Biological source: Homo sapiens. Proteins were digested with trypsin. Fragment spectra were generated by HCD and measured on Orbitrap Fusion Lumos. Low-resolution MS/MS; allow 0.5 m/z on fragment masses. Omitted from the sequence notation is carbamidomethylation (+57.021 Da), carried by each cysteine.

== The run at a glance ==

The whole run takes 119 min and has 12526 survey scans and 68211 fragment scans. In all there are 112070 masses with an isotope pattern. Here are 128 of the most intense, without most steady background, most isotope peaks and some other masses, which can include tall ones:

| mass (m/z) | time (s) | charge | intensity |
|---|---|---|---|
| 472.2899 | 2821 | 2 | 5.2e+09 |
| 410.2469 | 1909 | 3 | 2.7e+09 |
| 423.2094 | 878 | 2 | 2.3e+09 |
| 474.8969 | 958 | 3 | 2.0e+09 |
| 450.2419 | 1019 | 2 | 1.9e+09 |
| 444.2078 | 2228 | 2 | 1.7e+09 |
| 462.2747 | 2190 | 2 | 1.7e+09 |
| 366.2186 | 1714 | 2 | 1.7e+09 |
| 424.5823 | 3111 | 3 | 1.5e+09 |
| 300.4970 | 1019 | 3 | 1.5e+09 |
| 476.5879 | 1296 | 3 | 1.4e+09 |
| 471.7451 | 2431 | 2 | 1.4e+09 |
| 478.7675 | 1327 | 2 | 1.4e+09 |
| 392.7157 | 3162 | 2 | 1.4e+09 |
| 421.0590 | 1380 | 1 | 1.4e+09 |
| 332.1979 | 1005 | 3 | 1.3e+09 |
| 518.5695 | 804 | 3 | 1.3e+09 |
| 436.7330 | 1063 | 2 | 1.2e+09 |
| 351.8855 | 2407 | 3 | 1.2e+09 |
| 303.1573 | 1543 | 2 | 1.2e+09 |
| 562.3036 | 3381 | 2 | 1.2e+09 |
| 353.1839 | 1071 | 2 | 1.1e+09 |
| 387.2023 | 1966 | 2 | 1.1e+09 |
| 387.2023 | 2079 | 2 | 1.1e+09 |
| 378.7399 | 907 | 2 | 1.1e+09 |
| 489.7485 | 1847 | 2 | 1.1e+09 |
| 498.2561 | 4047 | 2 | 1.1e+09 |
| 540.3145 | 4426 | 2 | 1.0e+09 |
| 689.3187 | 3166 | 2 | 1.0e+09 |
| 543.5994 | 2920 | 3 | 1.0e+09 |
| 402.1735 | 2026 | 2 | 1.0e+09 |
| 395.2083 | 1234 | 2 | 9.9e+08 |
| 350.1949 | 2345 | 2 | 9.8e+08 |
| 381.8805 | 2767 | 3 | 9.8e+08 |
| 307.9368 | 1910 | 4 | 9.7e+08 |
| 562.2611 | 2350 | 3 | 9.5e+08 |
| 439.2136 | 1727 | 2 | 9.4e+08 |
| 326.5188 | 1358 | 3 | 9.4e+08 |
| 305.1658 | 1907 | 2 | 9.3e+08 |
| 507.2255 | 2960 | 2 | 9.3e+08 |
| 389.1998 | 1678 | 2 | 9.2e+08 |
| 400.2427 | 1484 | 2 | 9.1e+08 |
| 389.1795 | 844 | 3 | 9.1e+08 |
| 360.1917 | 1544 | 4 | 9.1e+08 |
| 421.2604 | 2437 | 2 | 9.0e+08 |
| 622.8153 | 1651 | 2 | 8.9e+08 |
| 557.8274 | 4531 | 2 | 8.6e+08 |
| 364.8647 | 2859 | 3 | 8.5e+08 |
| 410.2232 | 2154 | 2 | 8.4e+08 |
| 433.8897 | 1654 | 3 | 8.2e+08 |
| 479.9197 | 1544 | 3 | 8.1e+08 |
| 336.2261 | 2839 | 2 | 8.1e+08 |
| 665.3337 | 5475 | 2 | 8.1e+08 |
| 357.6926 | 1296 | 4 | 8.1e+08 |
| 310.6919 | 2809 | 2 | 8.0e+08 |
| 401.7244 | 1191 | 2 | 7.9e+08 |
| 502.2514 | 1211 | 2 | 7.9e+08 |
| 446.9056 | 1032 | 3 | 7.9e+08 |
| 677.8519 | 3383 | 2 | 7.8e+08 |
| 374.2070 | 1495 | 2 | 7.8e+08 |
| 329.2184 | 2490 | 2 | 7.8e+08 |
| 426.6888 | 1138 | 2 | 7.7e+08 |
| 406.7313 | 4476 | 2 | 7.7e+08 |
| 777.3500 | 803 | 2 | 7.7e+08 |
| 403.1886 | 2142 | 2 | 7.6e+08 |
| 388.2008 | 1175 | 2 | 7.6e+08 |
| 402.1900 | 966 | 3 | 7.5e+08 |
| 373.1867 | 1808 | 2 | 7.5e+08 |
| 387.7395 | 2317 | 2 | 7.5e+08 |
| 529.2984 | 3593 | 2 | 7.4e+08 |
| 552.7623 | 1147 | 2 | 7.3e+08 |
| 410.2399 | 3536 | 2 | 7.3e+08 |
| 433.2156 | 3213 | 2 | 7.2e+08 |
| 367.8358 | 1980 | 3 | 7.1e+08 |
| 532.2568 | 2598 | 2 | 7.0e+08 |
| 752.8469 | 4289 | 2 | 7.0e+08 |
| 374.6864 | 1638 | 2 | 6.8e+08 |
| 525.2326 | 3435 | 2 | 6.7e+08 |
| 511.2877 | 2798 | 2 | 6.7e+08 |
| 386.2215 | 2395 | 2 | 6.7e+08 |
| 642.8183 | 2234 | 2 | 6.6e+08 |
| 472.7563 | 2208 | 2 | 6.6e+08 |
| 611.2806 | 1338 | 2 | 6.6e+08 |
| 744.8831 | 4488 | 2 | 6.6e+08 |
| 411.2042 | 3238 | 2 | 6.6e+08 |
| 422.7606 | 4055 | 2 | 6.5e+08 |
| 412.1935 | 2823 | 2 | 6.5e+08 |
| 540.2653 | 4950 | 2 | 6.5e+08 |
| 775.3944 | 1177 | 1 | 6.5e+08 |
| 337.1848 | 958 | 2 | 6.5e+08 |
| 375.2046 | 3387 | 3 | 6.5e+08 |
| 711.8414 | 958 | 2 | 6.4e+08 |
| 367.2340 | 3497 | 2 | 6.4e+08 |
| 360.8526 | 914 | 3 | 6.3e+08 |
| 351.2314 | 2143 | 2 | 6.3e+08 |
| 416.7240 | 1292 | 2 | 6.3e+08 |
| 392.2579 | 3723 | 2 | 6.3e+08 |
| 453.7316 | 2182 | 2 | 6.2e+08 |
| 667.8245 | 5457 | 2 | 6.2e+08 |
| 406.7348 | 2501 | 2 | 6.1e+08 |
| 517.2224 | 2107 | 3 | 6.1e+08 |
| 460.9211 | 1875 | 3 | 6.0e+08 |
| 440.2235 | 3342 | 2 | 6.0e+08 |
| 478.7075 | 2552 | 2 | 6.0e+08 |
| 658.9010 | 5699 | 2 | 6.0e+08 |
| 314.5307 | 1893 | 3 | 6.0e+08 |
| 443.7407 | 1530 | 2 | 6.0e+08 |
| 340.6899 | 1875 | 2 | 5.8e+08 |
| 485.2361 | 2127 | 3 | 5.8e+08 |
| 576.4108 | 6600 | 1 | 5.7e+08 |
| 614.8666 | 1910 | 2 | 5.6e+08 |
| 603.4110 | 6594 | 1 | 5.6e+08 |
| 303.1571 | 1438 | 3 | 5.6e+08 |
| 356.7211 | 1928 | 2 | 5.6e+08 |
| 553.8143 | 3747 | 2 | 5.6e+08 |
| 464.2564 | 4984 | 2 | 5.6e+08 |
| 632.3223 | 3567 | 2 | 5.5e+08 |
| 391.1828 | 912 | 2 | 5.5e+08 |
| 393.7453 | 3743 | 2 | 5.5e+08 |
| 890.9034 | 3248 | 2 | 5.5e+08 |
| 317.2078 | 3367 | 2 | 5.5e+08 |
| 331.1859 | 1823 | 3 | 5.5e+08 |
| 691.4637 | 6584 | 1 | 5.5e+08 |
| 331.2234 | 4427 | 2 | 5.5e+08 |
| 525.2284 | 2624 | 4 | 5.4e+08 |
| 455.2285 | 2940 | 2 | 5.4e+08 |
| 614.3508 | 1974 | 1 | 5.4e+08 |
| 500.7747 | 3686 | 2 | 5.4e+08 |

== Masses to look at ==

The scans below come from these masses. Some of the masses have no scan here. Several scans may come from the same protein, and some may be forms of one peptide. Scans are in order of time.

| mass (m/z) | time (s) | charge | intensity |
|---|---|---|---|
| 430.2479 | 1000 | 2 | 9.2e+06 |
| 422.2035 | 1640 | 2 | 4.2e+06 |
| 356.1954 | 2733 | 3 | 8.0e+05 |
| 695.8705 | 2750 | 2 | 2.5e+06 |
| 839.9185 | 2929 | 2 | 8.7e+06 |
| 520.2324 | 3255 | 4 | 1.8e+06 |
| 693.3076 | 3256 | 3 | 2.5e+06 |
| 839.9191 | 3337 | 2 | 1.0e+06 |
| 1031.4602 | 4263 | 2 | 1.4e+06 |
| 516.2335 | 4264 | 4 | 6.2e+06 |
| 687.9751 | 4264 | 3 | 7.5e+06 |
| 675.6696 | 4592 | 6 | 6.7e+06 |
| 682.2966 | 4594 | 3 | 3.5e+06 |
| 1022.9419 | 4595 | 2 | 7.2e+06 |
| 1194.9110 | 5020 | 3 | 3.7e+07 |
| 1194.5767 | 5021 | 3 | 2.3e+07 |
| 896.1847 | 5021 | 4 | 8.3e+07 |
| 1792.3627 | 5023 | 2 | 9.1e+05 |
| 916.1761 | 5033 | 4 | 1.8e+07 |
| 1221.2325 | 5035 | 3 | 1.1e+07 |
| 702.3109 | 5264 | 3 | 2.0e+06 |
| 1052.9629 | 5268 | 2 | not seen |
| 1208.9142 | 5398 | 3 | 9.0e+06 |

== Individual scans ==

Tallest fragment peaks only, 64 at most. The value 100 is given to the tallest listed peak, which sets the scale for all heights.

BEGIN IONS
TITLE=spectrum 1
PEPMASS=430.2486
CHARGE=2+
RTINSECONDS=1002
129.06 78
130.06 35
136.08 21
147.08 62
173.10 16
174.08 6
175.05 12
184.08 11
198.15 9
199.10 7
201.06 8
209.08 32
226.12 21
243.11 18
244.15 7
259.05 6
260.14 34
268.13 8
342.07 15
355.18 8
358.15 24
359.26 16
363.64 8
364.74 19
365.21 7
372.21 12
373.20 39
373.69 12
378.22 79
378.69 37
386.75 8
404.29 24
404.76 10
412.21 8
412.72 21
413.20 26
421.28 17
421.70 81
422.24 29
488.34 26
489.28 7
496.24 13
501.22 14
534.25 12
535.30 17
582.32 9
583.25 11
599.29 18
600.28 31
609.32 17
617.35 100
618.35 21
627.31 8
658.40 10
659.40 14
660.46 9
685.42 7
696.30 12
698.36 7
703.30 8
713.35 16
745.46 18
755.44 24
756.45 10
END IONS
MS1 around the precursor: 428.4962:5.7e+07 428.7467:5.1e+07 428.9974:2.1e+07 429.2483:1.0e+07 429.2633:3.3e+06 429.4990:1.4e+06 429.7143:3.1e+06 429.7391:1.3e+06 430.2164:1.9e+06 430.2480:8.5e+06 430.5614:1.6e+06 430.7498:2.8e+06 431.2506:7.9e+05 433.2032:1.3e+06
Assigned peaks:
129.06,y1-H2O
147.08,y1
226.12,b2-NH3
243.11,b2
260.14,y2
355.18,b3-NH3
359.26,y3
372.21,b3
373.20,y6^2
421.70,prec-H2O^2
488.34,y4
489.28,y4 M+1
501.22,b4
582.32,b5-H2O
583.25,b5-NH3
599.29,y5-H2O
600.28,b5
617.35,y5
618.35,y5 M+1
685.42,a6
696.30,b6-NH3
713.35,b6
745.46,y6
Peptide: NKEEVLK - good, 90%
From: LINE-1 type transposase domain-containing protein 1 (L1TD1, Q5T7N2)

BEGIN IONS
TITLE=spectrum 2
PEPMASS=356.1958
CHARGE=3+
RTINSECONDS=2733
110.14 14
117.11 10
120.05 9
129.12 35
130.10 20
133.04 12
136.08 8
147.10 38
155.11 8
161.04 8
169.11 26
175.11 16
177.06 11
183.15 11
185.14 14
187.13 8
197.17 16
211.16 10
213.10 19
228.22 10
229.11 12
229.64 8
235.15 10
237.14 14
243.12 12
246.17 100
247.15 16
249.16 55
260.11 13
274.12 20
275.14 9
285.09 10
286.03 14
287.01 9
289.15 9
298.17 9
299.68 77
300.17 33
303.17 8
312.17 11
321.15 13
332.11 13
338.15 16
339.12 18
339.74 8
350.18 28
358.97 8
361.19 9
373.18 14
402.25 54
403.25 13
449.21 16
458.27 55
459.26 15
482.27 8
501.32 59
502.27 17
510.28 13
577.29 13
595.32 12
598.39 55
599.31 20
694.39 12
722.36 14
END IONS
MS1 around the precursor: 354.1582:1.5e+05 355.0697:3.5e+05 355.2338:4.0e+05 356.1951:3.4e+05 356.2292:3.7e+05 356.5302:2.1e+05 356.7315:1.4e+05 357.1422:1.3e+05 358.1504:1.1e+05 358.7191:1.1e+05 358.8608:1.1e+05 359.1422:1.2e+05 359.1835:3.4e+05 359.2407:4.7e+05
Assigned peaks:
110.14,imm H
129.12,y1-H2O
147.10,y1
187.13,b3^2
229.64,y4^2
246.17,y2
260.11,b2
298.17,y5^2
361.19,y3
373.18,b3
402.25,b7-H2O^2
458.27,y4
459.26,y4 M+1
595.32,y5
694.39,y6
Peptide: VCLVHPDVK - firm, 99%
From: Putative GTP-binding protein 6 (GTPBP6, O43824)

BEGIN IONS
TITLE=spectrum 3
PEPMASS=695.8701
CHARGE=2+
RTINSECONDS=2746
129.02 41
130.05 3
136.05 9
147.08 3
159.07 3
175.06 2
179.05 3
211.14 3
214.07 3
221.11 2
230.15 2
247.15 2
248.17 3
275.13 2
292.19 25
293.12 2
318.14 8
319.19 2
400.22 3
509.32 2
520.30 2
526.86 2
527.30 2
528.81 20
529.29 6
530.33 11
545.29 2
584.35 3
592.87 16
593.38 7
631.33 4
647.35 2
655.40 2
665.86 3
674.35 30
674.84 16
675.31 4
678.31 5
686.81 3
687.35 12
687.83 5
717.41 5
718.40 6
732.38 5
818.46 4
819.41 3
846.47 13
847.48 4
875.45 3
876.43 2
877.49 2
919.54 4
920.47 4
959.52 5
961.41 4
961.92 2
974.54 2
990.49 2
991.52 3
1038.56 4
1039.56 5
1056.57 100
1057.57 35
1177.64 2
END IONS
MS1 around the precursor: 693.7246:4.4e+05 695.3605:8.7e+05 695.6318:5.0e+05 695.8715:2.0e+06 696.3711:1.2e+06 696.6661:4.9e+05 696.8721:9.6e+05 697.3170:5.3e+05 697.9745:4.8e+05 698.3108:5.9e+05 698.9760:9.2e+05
Assigned peaks:
129.02,y1-H2O
136.05,imm Y
147.08,y1
179.05,a1
230.15,y2-H2O
248.17,y2
318.14,b2-NH3
319.19,y3
527.30,b4-H2O
528.81,y10^2
530.33,y5
545.29,b4
592.87,y11^2
846.47,y8
847.48,y8 M+1
959.52,y9
1038.56,y10-H2O
1039.56,y10-NH3
1056.57,y10
1057.57,y10 M+1
Peptide: [Carbamyl]-YKPLNTTPNATK - good, 85%
From: Serine/threonine-protein phosphatase 1 regulatory subunit 10 (PPP1R10, Q96QC0)

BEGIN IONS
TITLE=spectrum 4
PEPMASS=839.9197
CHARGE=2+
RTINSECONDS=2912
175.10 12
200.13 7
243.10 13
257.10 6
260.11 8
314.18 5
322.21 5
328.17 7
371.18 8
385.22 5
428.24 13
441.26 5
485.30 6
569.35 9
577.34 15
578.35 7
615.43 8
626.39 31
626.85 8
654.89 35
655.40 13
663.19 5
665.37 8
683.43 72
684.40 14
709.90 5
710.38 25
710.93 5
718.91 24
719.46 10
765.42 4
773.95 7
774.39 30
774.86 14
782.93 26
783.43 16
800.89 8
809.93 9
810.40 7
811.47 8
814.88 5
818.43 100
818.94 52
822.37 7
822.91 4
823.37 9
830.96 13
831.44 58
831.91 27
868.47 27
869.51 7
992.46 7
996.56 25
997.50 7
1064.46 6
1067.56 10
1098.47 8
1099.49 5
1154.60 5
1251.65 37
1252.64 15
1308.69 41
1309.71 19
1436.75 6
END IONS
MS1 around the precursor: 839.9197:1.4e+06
Assigned peaks:
175.10,y1
243.10,b2
322.21,y2
371.18,b3
428.24,b4
485.30,y3
569.35,y4-NH3
626.39,y11^2
654.89,y12^2
683.43,y5
684.40,y5 M+1
709.90,y13-H2O^2
718.91,y13^2
773.95,y14-H2O^2
782.93,y14^2
830.96,prec-H2O^2
868.47,y7 or b9
996.56,y8 or b10
1067.56,y9
1154.60,y10
1251.65,y11
1252.64,y11 M+1
1308.69,y12
1309.71,y12 M+1
1436.75,y13
Peptide: [Carbamyl]-AQQGPSAQGKPTYFR - good, 90%
From: Protein lin-28 homolog A (LIN28A, Q9H9Z2)

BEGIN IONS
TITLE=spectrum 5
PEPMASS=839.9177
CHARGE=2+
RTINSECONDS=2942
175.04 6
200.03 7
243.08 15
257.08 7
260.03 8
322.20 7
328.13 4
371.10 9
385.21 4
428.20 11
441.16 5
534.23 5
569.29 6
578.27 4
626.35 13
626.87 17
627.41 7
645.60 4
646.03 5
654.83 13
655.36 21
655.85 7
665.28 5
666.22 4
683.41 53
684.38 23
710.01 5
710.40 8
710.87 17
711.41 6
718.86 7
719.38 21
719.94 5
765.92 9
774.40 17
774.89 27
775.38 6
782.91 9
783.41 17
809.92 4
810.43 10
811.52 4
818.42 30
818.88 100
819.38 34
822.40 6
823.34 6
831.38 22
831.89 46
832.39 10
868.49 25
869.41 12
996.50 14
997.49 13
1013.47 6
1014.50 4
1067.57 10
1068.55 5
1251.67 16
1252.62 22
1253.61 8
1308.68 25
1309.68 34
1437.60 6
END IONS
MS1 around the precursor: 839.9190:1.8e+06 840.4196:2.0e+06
The same precursor as scan 4. The peaks in common include scan 4's y5, y9, y11, y11^2, y12, y12^2, y13^2 and y14^2.
Assigned peaks:
175.04,y1
243.08,b2
322.20,y2
371.10,b3
428.20,b4
534.23,y9^2
569.29,y4-NH3
626.35,y11^2
654.83,y12^2
683.41,y5
684.38,y5 M+1
710.01,y13-H2O^2
718.86,y13^2
782.91,y14^2
831.89,prec-NH3^2
868.49,y7
869.41,y7 M+1
996.50,y8 or b10
1067.57,y9
1068.55,y9 M+1
1251.67,y11
1308.68,y12
Peptide: [Carbamyl]-AQQGPSAQGKPTYFR - good, 85%
From: Protein lin-28 homolog A (LIN28A, Q9H9Z2)

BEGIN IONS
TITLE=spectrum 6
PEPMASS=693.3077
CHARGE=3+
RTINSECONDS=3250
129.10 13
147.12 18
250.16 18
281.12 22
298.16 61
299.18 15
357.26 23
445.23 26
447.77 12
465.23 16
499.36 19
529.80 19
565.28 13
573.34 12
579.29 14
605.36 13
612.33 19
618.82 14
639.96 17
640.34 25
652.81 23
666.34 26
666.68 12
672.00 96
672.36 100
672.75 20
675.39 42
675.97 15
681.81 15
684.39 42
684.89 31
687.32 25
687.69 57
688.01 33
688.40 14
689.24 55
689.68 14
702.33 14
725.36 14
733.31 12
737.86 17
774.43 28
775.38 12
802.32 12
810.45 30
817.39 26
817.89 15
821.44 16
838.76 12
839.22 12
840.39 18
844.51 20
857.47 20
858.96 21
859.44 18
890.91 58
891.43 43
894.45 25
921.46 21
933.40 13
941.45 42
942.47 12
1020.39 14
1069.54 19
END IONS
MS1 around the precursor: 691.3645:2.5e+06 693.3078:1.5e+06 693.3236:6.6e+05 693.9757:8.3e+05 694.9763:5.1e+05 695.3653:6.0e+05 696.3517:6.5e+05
Assigned peaks:
129.10,y1-H2O
147.12,y1
298.16,b2
357.26,y3
445.23,b3
529.80,y9^2
573.34,y10^2
579.29,b9^2
605.36,b4
652.81,b10^2
675.39,y6
687.69,prec-H2O^3
702.33,b11^2
733.31,b5
737.86,b12^2 or y13^2
774.43,y7
775.38,y7 M+1
802.32,b6-H2O
817.39,y14^2
890.91,y15^2
921.46,y8
933.40,b7
1020.39,b8
Peptide: CHFCQSISHM[Oxidation]VASCPLK - firm, 99%
From: Protein lin-28 homolog A (LIN28A, Q9H9Z2)

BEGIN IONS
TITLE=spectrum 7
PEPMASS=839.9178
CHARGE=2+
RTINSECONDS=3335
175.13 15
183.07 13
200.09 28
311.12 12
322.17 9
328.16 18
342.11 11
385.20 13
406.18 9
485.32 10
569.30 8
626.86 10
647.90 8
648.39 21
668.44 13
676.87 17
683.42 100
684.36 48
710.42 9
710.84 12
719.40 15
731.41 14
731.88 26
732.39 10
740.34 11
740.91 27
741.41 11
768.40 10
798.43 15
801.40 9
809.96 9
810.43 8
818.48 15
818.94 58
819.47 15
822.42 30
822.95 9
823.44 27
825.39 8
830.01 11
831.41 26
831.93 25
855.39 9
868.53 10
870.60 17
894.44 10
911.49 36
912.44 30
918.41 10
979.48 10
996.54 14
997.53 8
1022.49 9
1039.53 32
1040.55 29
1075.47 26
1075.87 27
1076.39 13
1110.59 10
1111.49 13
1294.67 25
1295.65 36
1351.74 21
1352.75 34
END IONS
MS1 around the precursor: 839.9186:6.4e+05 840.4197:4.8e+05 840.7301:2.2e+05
Same precursor as scan 5, but 7 min later. A modification may sit on another residue here, which would move the fragments between the two sites. Recurring here: scan 5's y1, y2 and y5.
Assigned peaks:
175.13,y1
183.07,b2-NH3
200.09,b2
311.12,b3-NH3
322.17,y2
328.16,b3
385.20,b4
485.32,y3
569.30,b6
647.90,y11^2
683.42,y5
684.36,y5 M+1
740.34,y13^2 or a8
768.40,b8
825.39,b9
894.44,y7-NH3
911.49,y7
979.48,b10-NH3
996.54,b10
997.53,b10 M+1
1022.49,y8-NH3
1039.53,y8
1075.47,b11-H2O
1110.59,y9
1294.67,y11
1351.74,y12
Peptide: AQQGPSAQGK[Carbamyl]PTYFR - good, 90%
From: Protein lin-28 homolog A (LIN28A, Q9H9Z2)

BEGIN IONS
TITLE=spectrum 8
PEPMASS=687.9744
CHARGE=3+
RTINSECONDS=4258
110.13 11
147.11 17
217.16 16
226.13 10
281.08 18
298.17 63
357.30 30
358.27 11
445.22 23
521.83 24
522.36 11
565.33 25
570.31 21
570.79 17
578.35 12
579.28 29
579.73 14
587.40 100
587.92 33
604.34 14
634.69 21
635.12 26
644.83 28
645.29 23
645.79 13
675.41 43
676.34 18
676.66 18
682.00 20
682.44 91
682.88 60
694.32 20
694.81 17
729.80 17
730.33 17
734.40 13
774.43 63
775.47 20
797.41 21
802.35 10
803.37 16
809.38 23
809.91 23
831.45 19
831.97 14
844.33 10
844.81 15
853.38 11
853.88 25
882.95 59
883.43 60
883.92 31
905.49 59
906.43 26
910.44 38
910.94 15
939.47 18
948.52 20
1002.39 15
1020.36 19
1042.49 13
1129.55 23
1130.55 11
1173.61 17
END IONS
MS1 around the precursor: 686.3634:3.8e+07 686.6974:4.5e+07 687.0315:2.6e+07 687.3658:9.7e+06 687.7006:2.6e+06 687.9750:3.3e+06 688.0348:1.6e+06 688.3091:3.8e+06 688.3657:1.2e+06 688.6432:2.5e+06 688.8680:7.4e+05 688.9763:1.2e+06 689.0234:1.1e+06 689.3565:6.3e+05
Relative to scan 6, the neutral mass is about 16.00 Da lighter. Recurring here: that scan's b2, b3, b8, b9^2, y1, y3, y6 and y7. Shifted by that mass, divided by the ion's charge: scan 6's b10^2 to 644.83, b11^2 to 694.32, y8 to 905.49, y9^2 to 521.83, y10^2 to 565.33.
Assigned peaks:
110.13,imm H
147.11,y1
298.17,b2
357.30,y3
445.22,b3
521.83,y9^2
565.33,y10^2
570.31,b9-H2O^2
579.28,b9^2
604.34,y5
644.83,b10^2
675.41,y6
676.34,y6 M+1
682.00,prec-H2O^3
694.32,b11^2
729.80,b12^2 or y13^2
774.43,y7
775.47,y7 M+1
802.35,b6-H2O
809.38,y14^2
844.33,b14-H2O^2
853.38,b14^2
882.95,y15^2
905.49,y8
906.43,y8 M+1
1002.39,b8-H2O
1020.36,b8
1042.49,y9
1129.55,y10
1130.55,y10 M+1
Peptide: CHFCQSISHMVASCPLK - firm, 99%
From: Protein lin-28 homolog A (LIN28A, Q9H9Z2)

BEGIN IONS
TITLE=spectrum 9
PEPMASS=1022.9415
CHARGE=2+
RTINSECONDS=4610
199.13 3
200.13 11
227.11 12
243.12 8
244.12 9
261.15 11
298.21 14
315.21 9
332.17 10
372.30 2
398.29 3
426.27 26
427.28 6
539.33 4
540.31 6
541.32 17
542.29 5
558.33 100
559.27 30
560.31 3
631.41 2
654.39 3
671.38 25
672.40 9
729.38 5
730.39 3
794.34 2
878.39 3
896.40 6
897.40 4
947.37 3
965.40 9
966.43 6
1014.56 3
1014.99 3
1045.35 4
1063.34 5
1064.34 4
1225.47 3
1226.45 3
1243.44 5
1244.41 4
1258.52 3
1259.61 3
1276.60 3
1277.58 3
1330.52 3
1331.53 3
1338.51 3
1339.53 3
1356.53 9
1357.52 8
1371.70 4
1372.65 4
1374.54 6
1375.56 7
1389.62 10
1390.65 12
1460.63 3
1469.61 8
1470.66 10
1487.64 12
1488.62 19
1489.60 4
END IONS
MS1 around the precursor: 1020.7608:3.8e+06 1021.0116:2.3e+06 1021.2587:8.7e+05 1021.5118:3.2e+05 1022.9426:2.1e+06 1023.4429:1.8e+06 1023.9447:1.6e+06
Assigned peaks:
243.12,y2-H2O
244.12,y2-NH3
261.15,y2
315.21,y3-NH3
332.17,y3
540.31,y5-H2O
541.32,y5-NH3
542.29,y5-NH3 M+1
558.33,y5
559.27,y5 M+1
654.39,y6-NH3
671.38,y6
672.40,y6 M+1
878.39,b7-H2O
896.40,b7
897.40,b7 M+1
965.40,b8-H3PO4
966.43,b8-H3PO4 M+1
1045.35,b8-H2O
1063.34,b8
1064.34,b8 M+1
1243.44,b10-H2O
1244.41,b10-H2O M+1
1276.60,b11-H3PO4
1356.53,b11-H2O
1357.52,b11-H2O M+1
1374.54,b11
1389.62,b12-H3PO4
1469.61,b12-H2O
1470.66,b12-NH3
1487.64,b12
Peptide: EEEEEIHS[Phospho]PTLLPEAQN - good, 90%
From: Protein lin-28 homolog A (LIN28A, Q9H9Z2)

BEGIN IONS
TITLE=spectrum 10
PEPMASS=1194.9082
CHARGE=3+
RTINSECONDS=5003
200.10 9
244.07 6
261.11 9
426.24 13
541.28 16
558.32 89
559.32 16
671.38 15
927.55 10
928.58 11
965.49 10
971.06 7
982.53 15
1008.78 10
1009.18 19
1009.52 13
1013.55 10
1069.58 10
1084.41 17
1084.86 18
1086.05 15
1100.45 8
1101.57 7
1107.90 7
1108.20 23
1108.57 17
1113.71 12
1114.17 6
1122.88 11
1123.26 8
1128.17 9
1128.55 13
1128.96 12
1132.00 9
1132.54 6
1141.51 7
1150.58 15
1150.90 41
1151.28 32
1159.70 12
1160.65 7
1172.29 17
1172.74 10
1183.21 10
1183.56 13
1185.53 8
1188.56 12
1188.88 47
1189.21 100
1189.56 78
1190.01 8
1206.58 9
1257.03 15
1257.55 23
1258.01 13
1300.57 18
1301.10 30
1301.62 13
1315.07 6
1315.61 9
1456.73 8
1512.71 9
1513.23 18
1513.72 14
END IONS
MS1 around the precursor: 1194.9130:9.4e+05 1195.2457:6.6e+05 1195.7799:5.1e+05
Assigned peaks:
200.10,b2
244.07,y2-NH3
261.11,y2
541.28,y5-NH3 or a6
558.32,y5
559.32,y5 M+1
671.38,y6
982.53,y9
1009.52,b27^3
1069.58,y10
1084.86,b29^3
1108.57,b30^3
1128.96,y30^3
1132.54,b20^2
1150.90,b31^3
1206.58,y11
1257.55,b22^2 or y21-H2O^2
1301.10,b23^2
1315.07,y22^2
1315.61,b13
1456.73,b26^2
1513.23,b27^2
Peptide: AQQGPSAQ[Deamidated]GKPTYFREEEEEIHSPTLLPEAQN - speculative, 15%; alternatively AQQ[Deamidated]GPSAQGKPTYFREEEEEIHSPTLLPEAQN - speculative, 10%
From: Protein lin-28 homolog A (LIN28A, Q9H9Z2), if the peptide is right

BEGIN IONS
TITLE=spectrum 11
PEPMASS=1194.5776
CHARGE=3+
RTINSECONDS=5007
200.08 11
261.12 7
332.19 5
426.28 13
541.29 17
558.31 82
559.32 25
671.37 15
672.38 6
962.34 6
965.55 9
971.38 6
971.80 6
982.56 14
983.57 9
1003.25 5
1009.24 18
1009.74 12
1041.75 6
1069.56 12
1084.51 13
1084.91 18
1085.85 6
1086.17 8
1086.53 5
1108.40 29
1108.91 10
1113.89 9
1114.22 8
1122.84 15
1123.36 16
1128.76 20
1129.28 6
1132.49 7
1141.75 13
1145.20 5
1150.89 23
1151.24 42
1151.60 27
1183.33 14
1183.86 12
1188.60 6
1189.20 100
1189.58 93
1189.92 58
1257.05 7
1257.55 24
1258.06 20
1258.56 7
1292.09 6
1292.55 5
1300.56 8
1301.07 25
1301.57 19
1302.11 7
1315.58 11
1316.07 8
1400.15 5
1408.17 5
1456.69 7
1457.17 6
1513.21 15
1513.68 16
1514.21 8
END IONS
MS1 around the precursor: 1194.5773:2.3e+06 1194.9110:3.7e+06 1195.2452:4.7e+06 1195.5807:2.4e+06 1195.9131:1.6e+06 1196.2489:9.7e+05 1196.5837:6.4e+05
Compared with scan 9, this peptide measures about 1536.84 Da heavier. Shared peaks include scan 9's y2, y3, y5 and y6.
Assigned peaks:
200.08,b2
261.12,y2
332.19,y3
541.29,y5-NH3 or a6
558.31,y5
559.32,y5 M+1
671.37,y6
672.38,y6 M+1
965.55,y9-NH3
982.56,y9
983.57,y9 M+1
1009.24,b27^3
1069.56,y10
1084.51,b29^3
1150.89,b31^3
1151.60,b12
1189.58,y11-NH3
1257.05,b22^2
1301.07,b23^2
1315.58,y22^2
1400.15,b25^2
1408.17,y24^2
1456.69,b26^2
1513.21,b27^2
Peptide: AQQGPSAQGKPTYFREEEEEIHSPTLLPEAQN - good, 90%
From: Protein lin-28 homolog A (LIN28A, Q9H9Z2)

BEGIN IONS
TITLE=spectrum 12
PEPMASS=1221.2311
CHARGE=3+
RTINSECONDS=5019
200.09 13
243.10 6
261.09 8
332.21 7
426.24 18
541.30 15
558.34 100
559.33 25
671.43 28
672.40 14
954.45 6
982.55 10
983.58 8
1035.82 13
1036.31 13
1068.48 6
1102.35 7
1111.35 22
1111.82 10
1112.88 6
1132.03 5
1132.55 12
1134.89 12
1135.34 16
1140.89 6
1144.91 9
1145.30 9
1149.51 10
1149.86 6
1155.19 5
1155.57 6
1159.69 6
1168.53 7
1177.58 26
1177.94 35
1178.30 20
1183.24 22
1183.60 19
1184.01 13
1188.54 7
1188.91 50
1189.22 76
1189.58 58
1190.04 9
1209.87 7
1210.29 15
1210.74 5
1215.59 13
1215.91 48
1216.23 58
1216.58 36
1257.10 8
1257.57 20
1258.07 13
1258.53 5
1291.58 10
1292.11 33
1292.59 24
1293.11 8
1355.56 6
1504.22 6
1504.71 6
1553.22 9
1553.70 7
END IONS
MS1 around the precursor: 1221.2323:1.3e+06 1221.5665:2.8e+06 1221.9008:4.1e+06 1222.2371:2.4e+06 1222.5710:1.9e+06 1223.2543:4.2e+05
Compared with scan 11, the neutral mass is about 79.96 Da heavier. Shared peaks include that scan's b2, b22^2, y2, y3, y5, y6 and y9. Shifted by that mass, divided by the ion's charge: scan 11's b27^3 to 1035.82, b31^3 to 1177.58, y10 to 1149.51, y22^2 to 1355.56.
Assigned peaks:
200.09,b2
243.10,y2-H2O
261.09,y2
332.21,y3
541.30,y5-NH3 or a6
558.34,y5
559.33,y5 M+1
671.43,y6
672.40,y6 M+1
982.55,y9
983.58,y9 M+1
1035.82,b27^3
1132.03,b20^2
1134.89,b30^3
1149.51,y10
1155.19,y30^3
1177.58,b31^3
1188.91,prec-H3PO4^3
1215.59,prec-H2O^3
1257.10,b22^2
1291.58,b23-H3PO4^2
1355.56,y22^2
1504.22,b27-H3PO4^2
Peptide: AQQGPSAQGKPTYFREEEEEIHS[Phospho]PTLLPEAQN - good, 85%
From: Protein lin-28 homolog A (LIN28A, Q9H9Z2)

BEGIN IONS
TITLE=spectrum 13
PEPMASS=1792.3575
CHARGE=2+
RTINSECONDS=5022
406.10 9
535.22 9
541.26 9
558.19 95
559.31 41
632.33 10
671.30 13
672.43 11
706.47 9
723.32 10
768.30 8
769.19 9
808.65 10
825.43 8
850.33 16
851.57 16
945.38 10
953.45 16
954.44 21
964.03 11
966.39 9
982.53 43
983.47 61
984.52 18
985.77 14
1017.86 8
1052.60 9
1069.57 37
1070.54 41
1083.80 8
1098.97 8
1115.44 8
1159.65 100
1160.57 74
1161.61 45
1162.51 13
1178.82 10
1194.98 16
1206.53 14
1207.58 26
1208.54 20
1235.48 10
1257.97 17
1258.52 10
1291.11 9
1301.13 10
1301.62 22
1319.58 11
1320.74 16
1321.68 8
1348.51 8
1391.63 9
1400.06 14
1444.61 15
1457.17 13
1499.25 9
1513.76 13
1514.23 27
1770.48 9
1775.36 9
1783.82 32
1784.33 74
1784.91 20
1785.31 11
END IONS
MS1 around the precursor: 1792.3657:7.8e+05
Assigned peaks:
541.26,a6 or y5-NH3
558.19,y5
559.31,y5 M+1
671.30,y6
769.19,b8
954.44,b10
982.53,y9
1069.57,y10
1206.53,y11
1301.13,b23^2
1319.58,y12
1444.61,b14-H2O
1783.82,prec-NH3^2
Peptide: AQQGPSAQ[Deamidated]GKPTYFREEEEEIHSPTLLPEAQN as its M+1 isotope - speculative, 30%; alternatively AQ[Deamidated]QGPSAQGKPTYFREEEEEIHSPTLLPEAQN as its M+1 isotope - speculative, 25%; alternatively AQQ[Deamidated]GPSAQGKPTYFREEEEEIHSPTLLPEAQN as its M+1 isotope - speculative, 25%; alternatively AQQGPSAQGKPTYFREEEEEIHSPTLLPEAQ[Deamidated]N as its M+1 isotope - speculative, 5%
From: Protein lin-28 homolog A (LIN28A, Q9H9Z2)

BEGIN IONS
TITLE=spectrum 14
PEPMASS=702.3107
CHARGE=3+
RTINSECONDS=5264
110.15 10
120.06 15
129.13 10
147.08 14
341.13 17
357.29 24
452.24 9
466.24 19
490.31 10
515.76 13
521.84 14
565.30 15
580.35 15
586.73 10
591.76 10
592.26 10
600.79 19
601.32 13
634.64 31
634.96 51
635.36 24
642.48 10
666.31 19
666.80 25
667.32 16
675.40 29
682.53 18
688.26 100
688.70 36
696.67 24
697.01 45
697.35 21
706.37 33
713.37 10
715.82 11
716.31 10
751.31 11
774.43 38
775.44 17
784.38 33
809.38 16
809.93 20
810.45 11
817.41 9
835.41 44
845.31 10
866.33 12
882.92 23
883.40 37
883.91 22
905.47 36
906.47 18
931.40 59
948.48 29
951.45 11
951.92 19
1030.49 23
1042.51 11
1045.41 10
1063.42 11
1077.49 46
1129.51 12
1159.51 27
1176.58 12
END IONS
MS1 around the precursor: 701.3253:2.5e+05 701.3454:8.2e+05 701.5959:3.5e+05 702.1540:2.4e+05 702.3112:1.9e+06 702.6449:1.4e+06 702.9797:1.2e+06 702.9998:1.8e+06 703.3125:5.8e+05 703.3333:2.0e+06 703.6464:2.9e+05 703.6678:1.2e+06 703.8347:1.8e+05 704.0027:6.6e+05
Against scan 8, this peptide measures about 43.01 Da heavier. The peaks in common include that scan's y7, y8, y9, y9^2, y10, y10^2, y14^2 and y15^2. Shifted by that mass, divided by the ion's charge: that scan's b2 to 341.13, b8 to 1063.42, b9^2 to 600.79, b10^2 to 666.31, b11^2 to 715.82.
Assigned peaks:
110.15,imm H
120.06,imm F
129.13,y1-H2O
147.08,y1
341.13,b2
357.29,y3
521.84,y9^2
565.30,y10^2
591.76,b9-H2O^2
600.79,b9^2
634.96,y16^3
666.31,b10^2
675.40,y6
696.67,prec-H2O^3
715.82,b11^2
751.31,b12^2
774.43,y7
775.44,y7 M+1
809.38,y14^2
845.31,b6-H2O
883.40,y15^2
905.47,y8
906.47,y8 M+1
951.92,y16^2
1042.51,y9
1045.41,b8-H2O
1063.42,b8
1129.51,y10
Peptide: [Carbamyl]-CHFCQSISHMVASCPLK - fair, 75%
From: Protein lin-28 homolog A (LIN28A, Q9H9Z2), if the peptide is right

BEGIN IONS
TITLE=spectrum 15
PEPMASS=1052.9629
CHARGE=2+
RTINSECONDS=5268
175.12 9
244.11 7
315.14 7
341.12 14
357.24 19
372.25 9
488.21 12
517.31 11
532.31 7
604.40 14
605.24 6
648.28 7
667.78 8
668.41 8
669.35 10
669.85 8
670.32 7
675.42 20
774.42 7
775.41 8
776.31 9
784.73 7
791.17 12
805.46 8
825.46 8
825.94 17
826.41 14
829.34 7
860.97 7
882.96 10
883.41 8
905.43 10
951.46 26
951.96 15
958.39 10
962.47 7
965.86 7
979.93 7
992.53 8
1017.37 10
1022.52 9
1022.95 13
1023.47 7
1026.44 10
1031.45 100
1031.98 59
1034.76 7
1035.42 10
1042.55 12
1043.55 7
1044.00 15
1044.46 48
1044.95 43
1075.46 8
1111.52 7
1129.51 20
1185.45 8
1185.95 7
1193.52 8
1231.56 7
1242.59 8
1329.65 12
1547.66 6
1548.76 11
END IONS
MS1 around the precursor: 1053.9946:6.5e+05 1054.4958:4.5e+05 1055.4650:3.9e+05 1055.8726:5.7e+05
Compared with scan 8, the neutral mass is about 43.01 Da heavier. The peaks in common include scan 8's y3, y5, y6, y7, y8, y9, y10 and y15^2. Shifted by that mass: that scan's b2 to 341.12, b3 to 488.21.
Assigned peaks:
341.12,b2
357.24,y3
488.21,b3
517.31,y4
532.31,b8^2
604.40,y5
605.24,y5 M+1
648.28,b4
675.42,y6
774.42,y7
776.31,b5
882.96,y15^2
905.43,y8
951.46,y16^2
958.39,b7-H2O
979.93,b16^2
1035.42,a8
1042.55,y9
1043.55,y9 M+1
1044.46,prec-H2O^2
1111.52,y10-H2O
1129.51,y10
1242.59,y11
1329.65,y12
Peptide: [Carbamyl]-CHFCQSISHMVASCPLK - good, 90%
From: Protein lin-28 homolog A (LIN28A, Q9H9Z2)

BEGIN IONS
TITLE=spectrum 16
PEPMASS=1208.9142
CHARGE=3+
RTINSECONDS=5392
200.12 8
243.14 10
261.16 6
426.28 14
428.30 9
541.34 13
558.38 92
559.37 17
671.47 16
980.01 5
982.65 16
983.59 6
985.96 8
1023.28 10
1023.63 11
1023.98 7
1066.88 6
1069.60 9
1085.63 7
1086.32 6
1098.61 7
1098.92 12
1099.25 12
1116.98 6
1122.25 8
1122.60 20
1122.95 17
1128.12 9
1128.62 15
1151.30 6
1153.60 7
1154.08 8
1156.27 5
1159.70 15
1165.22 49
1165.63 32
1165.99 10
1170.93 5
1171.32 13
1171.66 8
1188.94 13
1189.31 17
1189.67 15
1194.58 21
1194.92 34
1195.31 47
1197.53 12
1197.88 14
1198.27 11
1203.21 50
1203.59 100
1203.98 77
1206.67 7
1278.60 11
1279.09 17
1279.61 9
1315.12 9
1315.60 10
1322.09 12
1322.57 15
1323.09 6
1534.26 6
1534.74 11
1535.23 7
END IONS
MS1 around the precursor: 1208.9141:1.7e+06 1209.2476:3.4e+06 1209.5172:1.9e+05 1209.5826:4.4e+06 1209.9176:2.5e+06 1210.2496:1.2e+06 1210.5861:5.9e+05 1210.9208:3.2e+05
Assigned peaks: no ion series assigned
Peptide: not identified

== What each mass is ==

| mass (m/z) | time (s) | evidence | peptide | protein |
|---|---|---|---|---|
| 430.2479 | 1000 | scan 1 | NKEEVLK | L1TD1 |
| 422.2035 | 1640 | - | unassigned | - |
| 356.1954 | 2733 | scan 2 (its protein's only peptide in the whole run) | VCLVHPDVK | GTPBP6 (rests on one peptide) |
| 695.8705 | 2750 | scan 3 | [Carbamyl]-YKPLNTTPNATK | PPP1R10 |
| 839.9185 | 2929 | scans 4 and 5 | [Carbamyl]-AQQGPSAQGKPTYFR | LIN28A |
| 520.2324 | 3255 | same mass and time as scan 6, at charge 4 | CHFCQSISHM[Oxidation]VASCPLK | LIN28A |
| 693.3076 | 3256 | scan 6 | CHFCQSISHM[Oxidation]VASCPLK | LIN28A |
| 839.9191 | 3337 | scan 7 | AQQGPSAQGK[Carbamyl]PTYFR | LIN28A |
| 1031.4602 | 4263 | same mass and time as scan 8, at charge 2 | CHFCQSISHMVASCPLK | LIN28A |
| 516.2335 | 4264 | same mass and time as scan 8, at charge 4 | CHFCQSISHMVASCPLK | LIN28A |
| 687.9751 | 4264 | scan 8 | CHFCQSISHMVASCPLK | LIN28A |
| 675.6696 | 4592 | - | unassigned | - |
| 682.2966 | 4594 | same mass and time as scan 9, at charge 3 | EEEEEIHS[Phospho]PTLLPEAQN | LIN28A |
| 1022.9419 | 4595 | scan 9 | EEEEEIHS[Phospho]PTLLPEAQN | LIN28A |
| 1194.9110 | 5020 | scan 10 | AQQGPSAQ[Deamidated]GKPTYFREEEEEIHSPTLLPEAQN (only a guess) | LIN28A, if the peptide is right |
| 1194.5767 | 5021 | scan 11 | AQQGPSAQGKPTYFREEEEEIHSPTLLPEAQN | LIN28A |
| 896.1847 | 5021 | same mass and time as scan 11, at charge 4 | AQQGPSAQGKPTYFREEEEEIHSPTLLPEAQN | LIN28A |
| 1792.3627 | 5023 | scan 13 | AQQGPSAQ[Deamidated]GKPTYFREEEEEIHSPTLLPEAQN as its M+1 isotope (uncertain) | LIN28A |
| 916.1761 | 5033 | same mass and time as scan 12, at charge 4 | AQQGPSAQGKPTYFREEEEEIHS[Phospho]PTLLPEAQN | LIN28A |
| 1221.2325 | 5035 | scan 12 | AQQGPSAQGKPTYFREEEEEIHS[Phospho]PTLLPEAQN | LIN28A |
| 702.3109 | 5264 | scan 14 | [Carbamyl]-CHFCQSISHMVASCPLK (uncertain) | LIN28A, if the peptide is right |
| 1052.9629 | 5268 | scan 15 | [Carbamyl]-CHFCQSISHMVASCPLK | LIN28A |
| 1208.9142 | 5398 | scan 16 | unassigned | - |

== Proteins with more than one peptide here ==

- Scans 4, 5, 6, 7, 8, 9, 11, 12, 13 and 15: 4 peptides of Protein lin-28 homolog A (LIN28A, Q9H9Z2). These scans cover residues 161-209 of its 209 residues. Scans 10 and 14 may belong here too.